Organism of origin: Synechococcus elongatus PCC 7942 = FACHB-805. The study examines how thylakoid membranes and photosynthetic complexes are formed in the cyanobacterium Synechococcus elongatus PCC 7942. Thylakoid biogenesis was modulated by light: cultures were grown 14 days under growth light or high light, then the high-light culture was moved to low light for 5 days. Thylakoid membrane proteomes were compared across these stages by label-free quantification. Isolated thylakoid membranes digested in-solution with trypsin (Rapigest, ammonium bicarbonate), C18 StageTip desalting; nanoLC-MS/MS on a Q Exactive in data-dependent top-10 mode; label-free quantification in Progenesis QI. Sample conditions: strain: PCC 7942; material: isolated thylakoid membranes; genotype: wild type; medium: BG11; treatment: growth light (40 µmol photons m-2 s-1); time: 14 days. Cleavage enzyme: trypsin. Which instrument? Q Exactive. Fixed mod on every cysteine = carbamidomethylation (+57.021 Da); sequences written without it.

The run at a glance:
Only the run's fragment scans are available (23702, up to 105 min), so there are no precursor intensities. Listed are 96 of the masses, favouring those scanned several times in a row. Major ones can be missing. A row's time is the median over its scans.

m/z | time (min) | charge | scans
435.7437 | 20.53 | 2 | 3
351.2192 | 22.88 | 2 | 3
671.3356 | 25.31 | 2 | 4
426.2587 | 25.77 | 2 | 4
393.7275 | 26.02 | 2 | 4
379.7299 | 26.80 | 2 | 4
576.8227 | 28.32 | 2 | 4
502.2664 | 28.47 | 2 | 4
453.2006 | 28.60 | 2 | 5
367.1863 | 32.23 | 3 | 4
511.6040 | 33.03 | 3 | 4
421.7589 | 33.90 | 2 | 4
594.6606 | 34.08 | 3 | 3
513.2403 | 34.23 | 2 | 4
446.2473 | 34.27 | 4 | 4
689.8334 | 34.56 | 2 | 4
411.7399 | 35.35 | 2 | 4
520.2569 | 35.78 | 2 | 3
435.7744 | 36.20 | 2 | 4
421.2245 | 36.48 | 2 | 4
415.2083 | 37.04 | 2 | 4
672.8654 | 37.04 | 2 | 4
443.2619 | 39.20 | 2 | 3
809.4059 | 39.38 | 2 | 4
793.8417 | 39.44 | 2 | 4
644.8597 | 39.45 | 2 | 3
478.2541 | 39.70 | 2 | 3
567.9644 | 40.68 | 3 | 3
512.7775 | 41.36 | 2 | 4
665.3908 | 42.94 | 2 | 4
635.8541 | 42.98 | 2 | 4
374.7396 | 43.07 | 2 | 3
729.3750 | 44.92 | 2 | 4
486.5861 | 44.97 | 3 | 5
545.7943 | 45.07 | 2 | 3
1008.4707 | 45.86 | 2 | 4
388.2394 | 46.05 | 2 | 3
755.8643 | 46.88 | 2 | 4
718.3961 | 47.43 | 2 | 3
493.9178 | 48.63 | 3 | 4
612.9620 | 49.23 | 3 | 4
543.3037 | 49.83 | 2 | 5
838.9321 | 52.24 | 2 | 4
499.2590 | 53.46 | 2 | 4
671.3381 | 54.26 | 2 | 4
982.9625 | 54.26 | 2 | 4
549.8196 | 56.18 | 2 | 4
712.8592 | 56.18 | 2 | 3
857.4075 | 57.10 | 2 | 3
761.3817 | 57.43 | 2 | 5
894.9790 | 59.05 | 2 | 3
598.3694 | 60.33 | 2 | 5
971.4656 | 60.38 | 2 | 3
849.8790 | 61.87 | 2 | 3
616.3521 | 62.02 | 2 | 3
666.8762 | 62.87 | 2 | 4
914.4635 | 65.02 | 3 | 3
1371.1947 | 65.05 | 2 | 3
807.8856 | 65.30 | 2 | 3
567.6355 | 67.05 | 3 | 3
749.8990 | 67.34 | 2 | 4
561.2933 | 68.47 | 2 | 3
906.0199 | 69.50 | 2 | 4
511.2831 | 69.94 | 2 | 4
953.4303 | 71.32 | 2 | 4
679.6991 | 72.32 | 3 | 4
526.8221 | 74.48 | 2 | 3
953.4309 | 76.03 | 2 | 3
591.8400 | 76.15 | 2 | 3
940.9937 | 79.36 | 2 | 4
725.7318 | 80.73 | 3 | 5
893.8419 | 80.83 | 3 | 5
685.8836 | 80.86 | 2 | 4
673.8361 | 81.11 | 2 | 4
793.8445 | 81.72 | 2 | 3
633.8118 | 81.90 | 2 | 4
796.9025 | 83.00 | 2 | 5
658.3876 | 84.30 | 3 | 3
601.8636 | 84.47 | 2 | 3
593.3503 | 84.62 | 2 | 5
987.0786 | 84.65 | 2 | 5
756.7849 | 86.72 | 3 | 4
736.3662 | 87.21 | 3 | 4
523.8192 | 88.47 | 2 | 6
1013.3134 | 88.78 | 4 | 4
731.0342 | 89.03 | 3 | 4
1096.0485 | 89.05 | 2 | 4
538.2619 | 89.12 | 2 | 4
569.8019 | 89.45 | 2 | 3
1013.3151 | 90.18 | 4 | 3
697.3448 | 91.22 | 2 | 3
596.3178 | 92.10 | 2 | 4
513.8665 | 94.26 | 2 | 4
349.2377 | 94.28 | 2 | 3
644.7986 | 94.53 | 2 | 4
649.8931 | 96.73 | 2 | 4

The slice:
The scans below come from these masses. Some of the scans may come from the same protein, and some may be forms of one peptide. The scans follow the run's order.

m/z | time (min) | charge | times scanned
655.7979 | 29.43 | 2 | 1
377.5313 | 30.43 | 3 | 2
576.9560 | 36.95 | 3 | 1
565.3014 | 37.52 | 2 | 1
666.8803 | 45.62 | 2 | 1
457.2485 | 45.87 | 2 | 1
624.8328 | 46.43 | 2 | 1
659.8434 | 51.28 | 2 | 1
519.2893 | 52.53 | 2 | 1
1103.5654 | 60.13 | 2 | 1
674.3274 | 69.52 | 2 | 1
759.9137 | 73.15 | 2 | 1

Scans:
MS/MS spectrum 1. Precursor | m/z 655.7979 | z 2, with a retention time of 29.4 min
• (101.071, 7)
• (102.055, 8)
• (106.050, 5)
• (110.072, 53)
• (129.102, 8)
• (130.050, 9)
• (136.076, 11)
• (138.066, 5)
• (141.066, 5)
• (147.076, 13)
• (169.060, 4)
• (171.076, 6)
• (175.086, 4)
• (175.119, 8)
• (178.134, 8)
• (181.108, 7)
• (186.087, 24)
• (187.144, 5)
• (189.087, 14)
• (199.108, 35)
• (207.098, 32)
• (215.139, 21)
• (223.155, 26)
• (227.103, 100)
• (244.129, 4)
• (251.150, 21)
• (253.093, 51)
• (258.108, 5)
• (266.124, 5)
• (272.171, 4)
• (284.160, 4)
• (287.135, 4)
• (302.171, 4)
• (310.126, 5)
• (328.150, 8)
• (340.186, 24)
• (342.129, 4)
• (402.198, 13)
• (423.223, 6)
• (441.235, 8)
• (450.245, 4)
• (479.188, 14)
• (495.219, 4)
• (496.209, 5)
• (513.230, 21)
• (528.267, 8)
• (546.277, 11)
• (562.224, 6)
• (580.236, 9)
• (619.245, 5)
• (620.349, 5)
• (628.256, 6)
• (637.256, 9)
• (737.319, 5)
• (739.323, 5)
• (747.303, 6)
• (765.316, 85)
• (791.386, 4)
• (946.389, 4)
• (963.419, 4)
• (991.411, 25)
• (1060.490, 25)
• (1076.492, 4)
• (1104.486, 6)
Peaks accounted for: y1 +S at 106.050, y2 +T at 207.098, y5 +PEL at 546.277, b2 +HD at 253.093, b4 +PE at 479.188, b5 +T at 580.236, b6 +G at 637.256, b7 +Q at 765.316, b9 +PE at 991.411, b9²⁺ at 496.209, b10 +L at 1104.486, y2-H2O at 189.087, y3-H2O at 302.171, y5-H2O at 528.267, b5-H2O at 562.224, b6-H2O at 619.245, b6-H2O²⁺ at 310.126, b7-H2O at 747.303, a7 at 737.319, a9 at 963.419, a10 at 1076.492, int(GQ) at 186.087, int(LT-CO) at 187.144, int(PE-CO) at 199.108, int(LT) at 215.139, int(PE) at 227.103, int(TGQ) at 287.135, int(PET) at 328.150, int(PEL) at 340.186, int(DPE) at 342.129, int(PELT) at 441.235, int(PETGQ) at 513.230, immonium Q at 101.071, immonium E at 102.055, immonium H at 110.072
Best match: HDPETGQPELTS
ID confidence: 0.99
Lower-ranked matches: n/a
From: Hydrophobe/amphiphile efflux-1 HAE1 (Synpcc7942_2369, Q31KM0)

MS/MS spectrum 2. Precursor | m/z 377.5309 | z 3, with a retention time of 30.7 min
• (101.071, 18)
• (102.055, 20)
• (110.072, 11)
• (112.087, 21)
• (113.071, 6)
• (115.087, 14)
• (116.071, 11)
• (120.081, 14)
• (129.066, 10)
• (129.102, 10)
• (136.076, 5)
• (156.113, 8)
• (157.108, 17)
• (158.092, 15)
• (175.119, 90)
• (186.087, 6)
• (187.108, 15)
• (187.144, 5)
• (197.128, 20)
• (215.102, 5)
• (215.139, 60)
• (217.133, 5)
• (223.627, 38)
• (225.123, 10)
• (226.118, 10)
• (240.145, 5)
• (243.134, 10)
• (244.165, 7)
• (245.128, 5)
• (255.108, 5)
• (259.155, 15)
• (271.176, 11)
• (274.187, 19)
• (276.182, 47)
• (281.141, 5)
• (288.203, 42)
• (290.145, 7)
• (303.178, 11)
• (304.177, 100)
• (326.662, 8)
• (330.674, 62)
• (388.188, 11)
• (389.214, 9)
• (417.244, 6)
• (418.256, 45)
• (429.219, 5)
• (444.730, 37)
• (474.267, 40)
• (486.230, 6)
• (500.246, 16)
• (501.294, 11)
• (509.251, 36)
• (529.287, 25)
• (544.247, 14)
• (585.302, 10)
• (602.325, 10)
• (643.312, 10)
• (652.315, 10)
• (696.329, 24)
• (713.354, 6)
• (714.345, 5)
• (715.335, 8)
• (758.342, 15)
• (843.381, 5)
Peaks accounted for: y1 +R at 175.119, y2 +D at 290.145, y3²⁺ +R at 223.627, y4²⁺ +D at 281.141, y5²⁺ +V at 330.674, y6²⁺ +D at 388.188, y7²⁺ +I at 444.730, y8²⁺ +E at 509.251, b2 +IE at 243.134, y1-H2O at 157.108, y1-NH3 at 158.092, y3-NH3 at 429.219, y4-NH3 at 544.247, y5-NH3 at 643.312, y6-NH3 at 758.342, y8-H2O²⁺ at 500.246, b2-H2O at 225.123, a2 at 215.139, int(DVDR) at 486.230, immonium E at 102.055, immonium R-NH3 at 112.087
Best match: IEIDVDRDR
ID confidence: 0.99
Lower-ranked matches: n/a
From: Hydrophobe/amphiphile efflux-1 HAE1 (Synpcc7942_2369, Q31KM0)

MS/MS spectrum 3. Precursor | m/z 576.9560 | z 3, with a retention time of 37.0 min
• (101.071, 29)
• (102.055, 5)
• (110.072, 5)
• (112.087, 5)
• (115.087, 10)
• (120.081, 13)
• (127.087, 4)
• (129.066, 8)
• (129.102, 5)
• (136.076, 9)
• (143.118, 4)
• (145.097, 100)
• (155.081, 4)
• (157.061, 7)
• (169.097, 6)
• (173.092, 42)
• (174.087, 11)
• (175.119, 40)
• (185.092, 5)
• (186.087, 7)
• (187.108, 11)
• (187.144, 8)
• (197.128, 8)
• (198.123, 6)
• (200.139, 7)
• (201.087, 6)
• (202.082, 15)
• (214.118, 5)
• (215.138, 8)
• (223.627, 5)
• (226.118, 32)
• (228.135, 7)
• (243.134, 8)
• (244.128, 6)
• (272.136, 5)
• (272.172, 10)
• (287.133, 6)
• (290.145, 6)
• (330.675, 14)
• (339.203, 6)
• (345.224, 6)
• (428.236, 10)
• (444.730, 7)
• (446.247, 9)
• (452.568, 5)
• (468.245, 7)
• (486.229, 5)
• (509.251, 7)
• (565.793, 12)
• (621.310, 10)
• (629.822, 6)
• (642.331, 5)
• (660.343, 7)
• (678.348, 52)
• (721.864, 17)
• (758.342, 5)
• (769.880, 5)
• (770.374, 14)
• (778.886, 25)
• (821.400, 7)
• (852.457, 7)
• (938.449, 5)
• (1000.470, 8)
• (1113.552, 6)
Against scan 2, this peptide measures about 598.28 Da heavier. Shared peaks include scan 2's y1, y2, y3²⁺, y5²⁺, y7²⁺ and y8²⁺.
Peaks accounted for: y1 +R at 175.119, y2 +D at 290.145, y3 +R at 446.247, y3²⁺ at 223.627, y5 +VD at 660.343, y5²⁺ at 330.675, y7²⁺ +ID at 444.730, y8²⁺ +E at 509.251, y9²⁺ +I at 565.793, y10²⁺ +Q at 629.822, y11²⁺ +P at 678.348, y12²⁺ +S at 721.864, y13²⁺ +N at 778.886, b2 +TA at 173.092, b3 +N at 287.133, y2-H2O at 272.136, y3-H2O at 428.236, y5-H2O at 642.331, y6-NH3 at 758.342, y8-NH3 at 1000.470, y9-NH3 at 1113.552, y10-NH3²⁺ at 621.310, y13-H2O²⁺ at 769.880, y13-NH3²⁺ at 770.374, b2-H2O at 155.081, a2 at 145.097, int(NS-CO) at 174.087, int(SP) at 185.092, int(AN) at 186.087, int(PQ-CO) at 198.123, int(NS) at 202.082, int(IE-CO) at 215.138, int(PQ) at 226.118, int(IE) at 243.134, int(PQI) at 339.203, int(PQIE) at 468.245, int(DVDR) at 486.229, immonium Q at 101.071, immonium E at 102.055, immonium R-NH3 at 112.087
Best match: TANSPQIEIDVDRDR
ID confidence: 0.99
Lower-ranked matches: n/a
From: Hydrophobe/amphiphile efflux-1 HAE1 (Synpcc7942_2369, Q31KM0)

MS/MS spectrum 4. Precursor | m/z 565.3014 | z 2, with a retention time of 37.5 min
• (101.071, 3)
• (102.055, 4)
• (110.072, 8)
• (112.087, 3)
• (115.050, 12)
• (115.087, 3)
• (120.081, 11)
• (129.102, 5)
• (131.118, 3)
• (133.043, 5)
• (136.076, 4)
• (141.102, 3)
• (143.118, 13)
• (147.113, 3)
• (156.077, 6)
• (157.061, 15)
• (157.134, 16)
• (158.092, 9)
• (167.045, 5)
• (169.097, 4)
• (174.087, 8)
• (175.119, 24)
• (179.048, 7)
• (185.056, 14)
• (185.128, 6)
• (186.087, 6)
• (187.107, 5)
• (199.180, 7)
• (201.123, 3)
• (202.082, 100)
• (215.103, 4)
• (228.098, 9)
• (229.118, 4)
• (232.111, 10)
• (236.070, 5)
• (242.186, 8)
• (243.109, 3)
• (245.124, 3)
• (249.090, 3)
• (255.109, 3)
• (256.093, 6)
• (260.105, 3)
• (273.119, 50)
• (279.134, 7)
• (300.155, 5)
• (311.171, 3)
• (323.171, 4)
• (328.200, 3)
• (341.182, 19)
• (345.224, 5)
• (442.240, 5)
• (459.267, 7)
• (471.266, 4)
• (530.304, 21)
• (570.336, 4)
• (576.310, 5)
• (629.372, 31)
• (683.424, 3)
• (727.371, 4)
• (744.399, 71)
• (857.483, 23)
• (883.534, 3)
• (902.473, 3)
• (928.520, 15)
Peaks accounted for: y1 +R at 175.119, y3 +GI at 345.224, y4 +N at 459.267, y5 +A at 530.304, y6 +V at 629.372, y7 +D at 744.399, y8 +I at 857.483, y9 +A at 928.520, b2 +SN at 202.082, b3 +A at 273.119, y1-NH3 at 158.092, y3-NH3 at 328.200, y4-NH3 at 442.240, y7-NH3 at 727.371, b2-NH3 at 185.056, b3-H2O at 255.109, b3-NH3 at 256.093, a2 at 174.087, a3 at 245.124, int(AI-CO) at 157.134, int(AI) at 185.128, int(NA) at 186.087, int(DV-CO) at 187.107, int(ID-CO) at 201.123, int(DV) at 215.103, int(ID) at 229.118, int(ANG) at 243.109, int(AID) at 300.155, immonium R-NH3 at 112.087
Best match: SNAIDVANGIR
ID confidence: 0.99
Lower-ranked matches: n/a
From: Hydrophobe/amphiphile efflux-1 HAE1 (Synpcc7942_2369, Q31KM0)

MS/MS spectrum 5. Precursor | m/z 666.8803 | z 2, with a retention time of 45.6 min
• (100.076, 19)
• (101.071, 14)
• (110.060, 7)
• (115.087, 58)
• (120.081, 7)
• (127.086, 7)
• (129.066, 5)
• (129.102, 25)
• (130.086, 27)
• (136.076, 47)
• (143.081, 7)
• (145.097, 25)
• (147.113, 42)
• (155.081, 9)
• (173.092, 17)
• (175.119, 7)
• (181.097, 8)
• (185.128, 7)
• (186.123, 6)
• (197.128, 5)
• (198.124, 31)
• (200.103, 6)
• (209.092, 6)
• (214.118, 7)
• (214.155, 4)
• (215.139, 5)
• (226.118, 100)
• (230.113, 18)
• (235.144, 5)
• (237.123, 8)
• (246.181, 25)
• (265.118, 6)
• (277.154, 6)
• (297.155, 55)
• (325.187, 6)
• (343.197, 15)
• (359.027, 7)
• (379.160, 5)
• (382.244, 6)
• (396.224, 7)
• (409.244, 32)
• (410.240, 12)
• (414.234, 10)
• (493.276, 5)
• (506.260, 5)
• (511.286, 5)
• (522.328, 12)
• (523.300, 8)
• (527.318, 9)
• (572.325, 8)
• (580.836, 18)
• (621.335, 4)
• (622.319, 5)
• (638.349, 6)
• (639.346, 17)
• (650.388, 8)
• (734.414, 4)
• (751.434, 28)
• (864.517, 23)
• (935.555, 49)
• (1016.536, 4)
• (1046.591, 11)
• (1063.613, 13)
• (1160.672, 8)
Peaks accounted for: y1 +K at 147.113, y2 +V at 246.181, y3 +Y at 409.244, y4 +I at 522.328, y5 +Q at 650.388, y6 +T at 751.434, y7 +L at 864.517, y8 +A at 935.555, y9 +Q at 1063.613, y10 +P at 1160.672, y10²⁺ at 580.836, b2 +AT at 173.092, y1-H2O at 129.102, y1-NH3 at 130.086, y6-NH3 at 734.414, y9-NH3 at 1046.591, y9-H2O²⁺ at 523.300, y10-NH3²⁺ at 572.325, b2-H2O at 155.081, a2 at 145.097, int(AL) at 185.128, int(LT-H2O) at 197.128, int(PQ-CO) at 198.124, int(QA) at 200.103, int(LT) at 215.139, int(PQ) at 226.118, int(TQ) at 230.113, int(IY) at 277.154, int(PQA) at 297.155, int(LTQ-H2O) at 325.187, int(LTQ) at 343.197, int(PQAL) at 410.240, int(QALT) at 414.234, int(TQIY) at 506.260, int(PQALT) at 511.286, int(PQALTQ) at 639.346, immonium Q at 101.071, immonium Y at 136.076
Best match: ATPQALTQIYVK
ID confidence: 0.99
Lower-ranked matches: n/a
From: Hydrophobe/amphiphile efflux-1 HAE1 (Synpcc7942_2369, Q31KM0)

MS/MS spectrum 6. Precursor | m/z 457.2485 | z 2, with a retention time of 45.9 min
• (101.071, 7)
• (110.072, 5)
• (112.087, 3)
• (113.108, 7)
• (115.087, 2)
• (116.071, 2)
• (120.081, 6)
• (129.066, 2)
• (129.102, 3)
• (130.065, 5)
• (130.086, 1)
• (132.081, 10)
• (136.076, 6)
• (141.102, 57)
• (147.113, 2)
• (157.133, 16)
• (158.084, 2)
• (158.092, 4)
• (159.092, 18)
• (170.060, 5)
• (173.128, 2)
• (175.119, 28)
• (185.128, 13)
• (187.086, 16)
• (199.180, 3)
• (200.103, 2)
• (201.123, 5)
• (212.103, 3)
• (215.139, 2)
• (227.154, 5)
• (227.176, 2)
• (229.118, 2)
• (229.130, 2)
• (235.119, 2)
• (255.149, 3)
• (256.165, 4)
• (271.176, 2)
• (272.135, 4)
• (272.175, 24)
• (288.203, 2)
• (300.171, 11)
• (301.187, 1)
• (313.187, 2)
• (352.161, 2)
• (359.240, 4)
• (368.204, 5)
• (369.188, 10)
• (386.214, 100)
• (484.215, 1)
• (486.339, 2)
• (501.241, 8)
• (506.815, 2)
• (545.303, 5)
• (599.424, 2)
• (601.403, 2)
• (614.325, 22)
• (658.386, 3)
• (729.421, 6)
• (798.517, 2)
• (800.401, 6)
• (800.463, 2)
Peaks accounted for: y1 +R at 175.119, y3 +PN at 386.214, y4 +D at 501.241, y5 +L at 614.325, y6 +W at 800.401, b2 +LW at 300.171, y1-NH3 at 158.092, y2-NH3 at 272.135, y3-H2O at 368.204, y3-NH3 at 369.188, y4-NH3 at 484.215, a2 at 272.175, int(LD-CO) at 201.123, int(PN) at 212.103, int(LD) at 229.118, immonium R-NH3 at 112.087, immonium W at 159.092
Best match: LWLDPNR
ID confidence: 0.99
Lower-ranked matches: n/a
From: Hydrophobe/amphiphile efflux-1 HAE1 (Synpcc7942_2369, Q31KM0)

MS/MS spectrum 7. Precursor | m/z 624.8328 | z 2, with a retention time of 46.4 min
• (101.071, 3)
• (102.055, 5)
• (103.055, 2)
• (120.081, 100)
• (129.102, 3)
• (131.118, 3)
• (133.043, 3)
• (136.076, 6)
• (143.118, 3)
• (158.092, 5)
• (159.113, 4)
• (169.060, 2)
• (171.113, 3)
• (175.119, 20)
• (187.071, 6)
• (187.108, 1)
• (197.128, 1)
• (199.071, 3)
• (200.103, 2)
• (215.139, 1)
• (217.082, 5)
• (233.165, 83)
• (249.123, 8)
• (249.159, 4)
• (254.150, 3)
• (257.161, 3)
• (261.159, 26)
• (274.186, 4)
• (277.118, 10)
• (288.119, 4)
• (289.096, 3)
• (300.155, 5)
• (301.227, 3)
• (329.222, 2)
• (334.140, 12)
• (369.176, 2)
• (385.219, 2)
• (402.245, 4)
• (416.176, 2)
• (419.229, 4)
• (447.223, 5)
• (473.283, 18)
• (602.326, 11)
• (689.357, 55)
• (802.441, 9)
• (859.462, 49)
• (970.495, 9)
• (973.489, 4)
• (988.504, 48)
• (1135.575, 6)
Peaks accounted for: y1 +R at 175.119, y2 +V at 274.186, y3 +Q at 402.245, y4 +A at 473.283, y5 +E at 602.326, y6 +S at 689.357, y7 +I at 802.441, y8 +G at 859.462, y9 +E at 988.504, y10 +F at 1135.575, b2 +LF at 261.159, b4 +EG at 447.223, y1-NH3 at 158.092, y2-NH3 at 257.161, y3-NH3 at 385.219, y9-H2O at 970.495, a2 at 233.165, a4 at 419.229, int(GI-CO) at 143.118, int(EG-H2O) at 169.060, int(GI) at 171.113, int(EG) at 187.071, int(SE-H2O) at 199.071, int(AQ) at 200.103, int(SE) at 217.082, int(FE-CO) at 249.123, int(FE) at 277.118, int(SEA) at 288.119, int(EGI) at 300.155, int(FEG) at 334.140, int(SEAQ) at 416.176, immonium Q at 101.071, immonium E at 102.055, immonium F at 120.081
Best match: LFEGISEAQVR
ID confidence: 0.99
Lower-ranked matches: n/a
From: Hydrophobe/amphiphile efflux-1 HAE1 (Synpcc7942_2369, Q31KM0)

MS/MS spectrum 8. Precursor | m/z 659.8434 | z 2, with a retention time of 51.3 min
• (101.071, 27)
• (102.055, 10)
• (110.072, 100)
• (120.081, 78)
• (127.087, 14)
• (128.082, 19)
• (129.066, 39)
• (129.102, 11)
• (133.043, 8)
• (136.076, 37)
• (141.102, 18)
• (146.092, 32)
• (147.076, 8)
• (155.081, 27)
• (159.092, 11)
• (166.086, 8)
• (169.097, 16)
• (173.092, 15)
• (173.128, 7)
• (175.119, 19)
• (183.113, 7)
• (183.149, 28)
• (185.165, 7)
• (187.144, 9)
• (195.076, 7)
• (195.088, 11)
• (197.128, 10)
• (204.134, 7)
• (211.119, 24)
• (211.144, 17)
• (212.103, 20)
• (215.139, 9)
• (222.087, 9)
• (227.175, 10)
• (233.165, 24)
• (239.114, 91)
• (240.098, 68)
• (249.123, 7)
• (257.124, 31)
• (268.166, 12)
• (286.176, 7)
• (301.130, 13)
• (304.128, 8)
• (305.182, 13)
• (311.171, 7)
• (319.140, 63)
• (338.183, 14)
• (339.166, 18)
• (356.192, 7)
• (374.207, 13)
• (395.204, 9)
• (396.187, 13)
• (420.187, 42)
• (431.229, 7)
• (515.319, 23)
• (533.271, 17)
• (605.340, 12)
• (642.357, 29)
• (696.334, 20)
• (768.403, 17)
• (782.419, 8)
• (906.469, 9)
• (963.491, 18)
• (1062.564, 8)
Peaks accounted for: y2 +HY at 319.140, y3 +T at 420.187, y4 +I at 533.271, y5 +Y at 696.334, y7 +PL at 906.469, y8 +G at 963.491, y9 +V at 1062.564, b2 +QQ at 257.124, b3 +V at 356.192, y2-H2O at 301.130, b2-H2O at 239.114, b2-NH3 at 240.098, b3-H2O at 338.183, b3-NH3 at 339.166, b4-H2O at 395.204, b4-NH3 at 396.187, b6-H2O at 605.340, b7-H2O at 768.403, a1 at 101.071, int(GP-CO) at 127.087, int(GP) at 155.081, int(PL-CO) at 183.149, int(IT-CO) at 187.144, int(IT-H2O) at 197.128, int(PL) at 211.144, int(IT) at 215.139, int(GPL) at 268.166, int(PLY) at 374.207, int(GPLY) at 431.229, immonium H at 110.072, immonium Y at 136.076
Best match: QQVGPLYITHY
ID confidence: 0.99
Lower-ranked matches: n/a
From: Hydrophobe/amphiphile efflux-1 HAE1 (Synpcc7942_2369, Q31KM0)

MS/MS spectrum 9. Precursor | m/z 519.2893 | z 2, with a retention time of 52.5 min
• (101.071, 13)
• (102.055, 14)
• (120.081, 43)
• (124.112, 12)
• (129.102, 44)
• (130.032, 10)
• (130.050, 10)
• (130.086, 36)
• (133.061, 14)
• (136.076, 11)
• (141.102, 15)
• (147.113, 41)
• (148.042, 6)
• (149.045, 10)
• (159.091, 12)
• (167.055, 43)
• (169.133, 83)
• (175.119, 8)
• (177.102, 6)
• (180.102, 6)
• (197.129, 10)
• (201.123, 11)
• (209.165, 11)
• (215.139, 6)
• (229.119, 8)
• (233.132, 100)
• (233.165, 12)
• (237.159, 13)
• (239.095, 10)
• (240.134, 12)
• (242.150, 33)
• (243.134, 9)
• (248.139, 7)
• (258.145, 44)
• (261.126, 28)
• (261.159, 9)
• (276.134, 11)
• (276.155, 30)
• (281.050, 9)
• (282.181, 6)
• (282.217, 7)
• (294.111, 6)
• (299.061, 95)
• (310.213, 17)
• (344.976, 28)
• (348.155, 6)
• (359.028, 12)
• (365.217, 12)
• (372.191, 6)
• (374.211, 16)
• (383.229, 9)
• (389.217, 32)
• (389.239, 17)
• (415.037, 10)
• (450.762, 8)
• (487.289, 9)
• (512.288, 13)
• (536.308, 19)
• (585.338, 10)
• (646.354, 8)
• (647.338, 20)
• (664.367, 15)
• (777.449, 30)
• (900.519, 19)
Peaks accounted for: nothing assigned
Best match: unassigned

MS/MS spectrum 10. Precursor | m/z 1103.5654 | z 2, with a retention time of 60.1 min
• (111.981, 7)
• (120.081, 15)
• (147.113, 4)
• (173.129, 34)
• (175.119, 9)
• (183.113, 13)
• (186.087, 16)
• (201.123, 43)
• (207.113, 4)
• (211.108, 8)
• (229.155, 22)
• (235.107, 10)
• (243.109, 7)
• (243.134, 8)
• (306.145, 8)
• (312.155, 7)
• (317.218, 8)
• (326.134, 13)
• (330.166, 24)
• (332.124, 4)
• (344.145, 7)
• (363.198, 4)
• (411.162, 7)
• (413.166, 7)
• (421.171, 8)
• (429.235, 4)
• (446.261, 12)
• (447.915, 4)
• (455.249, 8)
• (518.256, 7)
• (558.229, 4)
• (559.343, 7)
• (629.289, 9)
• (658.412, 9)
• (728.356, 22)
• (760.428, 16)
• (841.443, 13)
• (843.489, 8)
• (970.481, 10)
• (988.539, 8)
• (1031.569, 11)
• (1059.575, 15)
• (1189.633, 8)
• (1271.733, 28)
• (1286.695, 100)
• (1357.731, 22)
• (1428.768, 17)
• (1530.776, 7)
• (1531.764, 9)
Peaks accounted for: y1 +K at 147.113, y3 +GL at 317.218, y4 +E at 446.261, y5 +I at 559.343, y6 +V at 658.412, y8 +GQ at 843.489, y10 +ST at 1031.569, y12 +GT at 1189.633, y13 +P at 1286.695, y14 +A at 1357.731, y15 +A at 1428.768, b2 +SI at 201.123, b3 +E at 330.166, b4 +V at 429.235, b2-H2O at 183.113, b3-H2O at 312.155, a2 at 173.129, int(GQ) at 186.087, int(SF-CO) at 207.113, int(SF) at 235.107, int(IE) at 243.134, int(SFA) at 306.145, int(EVD-H2O) at 326.134, int(EVD) at 344.145, int(DSFA) at 421.171, immonium F at 120.081
Best match: SIEVDSFAAPGTSTGQVIEGLK
ID confidence: 0.99
Lower-ranked matches: n/a
From: Hydrophobe/amphiphile efflux-1 HAE1 (Synpcc7942_2369, Q31KM0)

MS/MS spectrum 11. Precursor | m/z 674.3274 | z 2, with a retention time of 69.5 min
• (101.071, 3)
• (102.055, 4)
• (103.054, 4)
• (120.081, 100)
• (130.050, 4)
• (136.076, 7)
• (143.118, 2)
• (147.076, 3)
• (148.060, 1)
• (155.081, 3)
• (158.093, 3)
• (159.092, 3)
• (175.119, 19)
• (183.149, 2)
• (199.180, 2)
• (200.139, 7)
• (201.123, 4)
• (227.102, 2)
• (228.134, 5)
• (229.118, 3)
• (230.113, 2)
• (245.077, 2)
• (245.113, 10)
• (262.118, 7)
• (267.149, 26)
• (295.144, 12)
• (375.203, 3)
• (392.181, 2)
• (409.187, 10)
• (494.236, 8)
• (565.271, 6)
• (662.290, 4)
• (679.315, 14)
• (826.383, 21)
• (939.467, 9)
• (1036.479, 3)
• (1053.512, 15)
Peaks accounted for: y1 +R at 175.119, y4 +GFD at 494.236, y5 +A at 565.271, y6 +N at 679.315, y7 +F at 826.383, y8 +L at 939.467, y9 +N at 1053.512, b2 +FF at 295.144, b3 +N at 409.187, y1-NH3 at 158.093, y6-NH3 at 662.290, y9-NH3 at 1036.479, a2 at 267.149, int(NL-CO) at 200.139, int(NL) at 228.134, int(FN) at 262.118, int(FNL) at 375.203, immonium F at 120.081
Best match: FFNLFNAGFDR
ID confidence: 0.99
Lower-ranked matches: n/a
From: Hydrophobe/amphiphile efflux-1 HAE1 (Synpcc7942_2369, Q31KM0)

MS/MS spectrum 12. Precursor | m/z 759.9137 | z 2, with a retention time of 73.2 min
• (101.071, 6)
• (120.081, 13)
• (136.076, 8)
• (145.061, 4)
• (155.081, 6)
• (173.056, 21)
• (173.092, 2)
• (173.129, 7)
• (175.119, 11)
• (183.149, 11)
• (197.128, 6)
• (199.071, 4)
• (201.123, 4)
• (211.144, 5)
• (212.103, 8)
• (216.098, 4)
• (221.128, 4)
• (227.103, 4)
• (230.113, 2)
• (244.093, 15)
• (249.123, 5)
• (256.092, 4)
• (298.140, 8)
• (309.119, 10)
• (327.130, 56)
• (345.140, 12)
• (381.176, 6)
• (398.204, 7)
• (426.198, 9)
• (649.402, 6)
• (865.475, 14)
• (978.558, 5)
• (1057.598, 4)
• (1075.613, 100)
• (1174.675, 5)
Peaks accounted for: y1 +R at 175.119, y5 at 649.402, y7 +SE at 865.475, y8 +L at 978.558, y9 +P at 1075.613, y10 +V at 1174.675, b2 +DG at 173.056, b3 +A at 244.093, b4 +T at 345.140, y9-H2O at 1057.598, b4-H2O at 327.130, b5-H2O at 426.198, a2 at 145.061, a3 at 216.098, int(AT-H2O) at 155.081, int(AT) at 173.092, int(TV-CO) at 173.129, int(PL-CO) at 183.149, int(VP) at 197.128, int(TV) at 201.123, int(PL) at 211.144, int(GAT-H2O) at 212.103, int(GAT) at 230.113, immonium F at 120.081
Best match: DGATVPLSEFLTIR
ID confidence: 0.99
Lower-ranked matches: n/a
From: Hydrophobe/amphiphile efflux-1 HAE1 (Synpcc7942_2369, Q31KM0)

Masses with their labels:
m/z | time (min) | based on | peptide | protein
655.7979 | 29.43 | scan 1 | HDPETGQPELTS | Hydrophobe/amphiphile efflux-1 HAE1 (Q31KM0)
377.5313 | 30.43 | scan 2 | IEIDVDRDR | Hydrophobe/amphiphile efflux-1 HAE1 (Q31KM0)
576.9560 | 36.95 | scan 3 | TANSPQIEIDVDRDR | Hydrophobe/amphiphile efflux-1 HAE1 (Q31KM0)
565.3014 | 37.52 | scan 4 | SNAIDVANGIR | Hydrophobe/amphiphile efflux-1 HAE1 (Q31KM0)
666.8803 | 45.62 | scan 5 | ATPQALTQIYVK | Hydrophobe/amphiphile efflux-1 HAE1 (Q31KM0)
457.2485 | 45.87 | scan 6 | LWLDPNR | Hydrophobe/amphiphile efflux-1 HAE1 (Q31KM0)
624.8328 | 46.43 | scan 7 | LFEGISEAQVR | Hydrophobe/amphiphile efflux-1 HAE1 (Q31KM0)
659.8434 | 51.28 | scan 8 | QQVGPLYITHY | Hydrophobe/amphiphile efflux-1 HAE1 (Q31KM0)
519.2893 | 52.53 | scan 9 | no label | -
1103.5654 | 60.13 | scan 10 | SIEVDSFAAPGTSTGQVIEGLK | Hydrophobe/amphiphile efflux-1 HAE1 (Q31KM0)
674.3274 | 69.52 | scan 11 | FFNLFNAGFDR | Hydrophobe/amphiphile efflux-1 HAE1 (Q31KM0)
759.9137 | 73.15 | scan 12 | DGATVPLSEFLTIR | Hydrophobe/amphiphile efflux-1 HAE1 (Q31KM0)

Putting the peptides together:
- Scans 1, 2, 3, 4, 5, 6, 7, 8, 10, 11 and 12: 11 peptides of Hydrophobe/amphiphile efflux-1 HAE1 (Synpcc7942_2369, Q31KM0). These scans cover residues 190-196, 303-313, 515-525, 656-666, 724-738, 784-795, 798-822, 827-848 and 1045-1056 of its 1056 residues.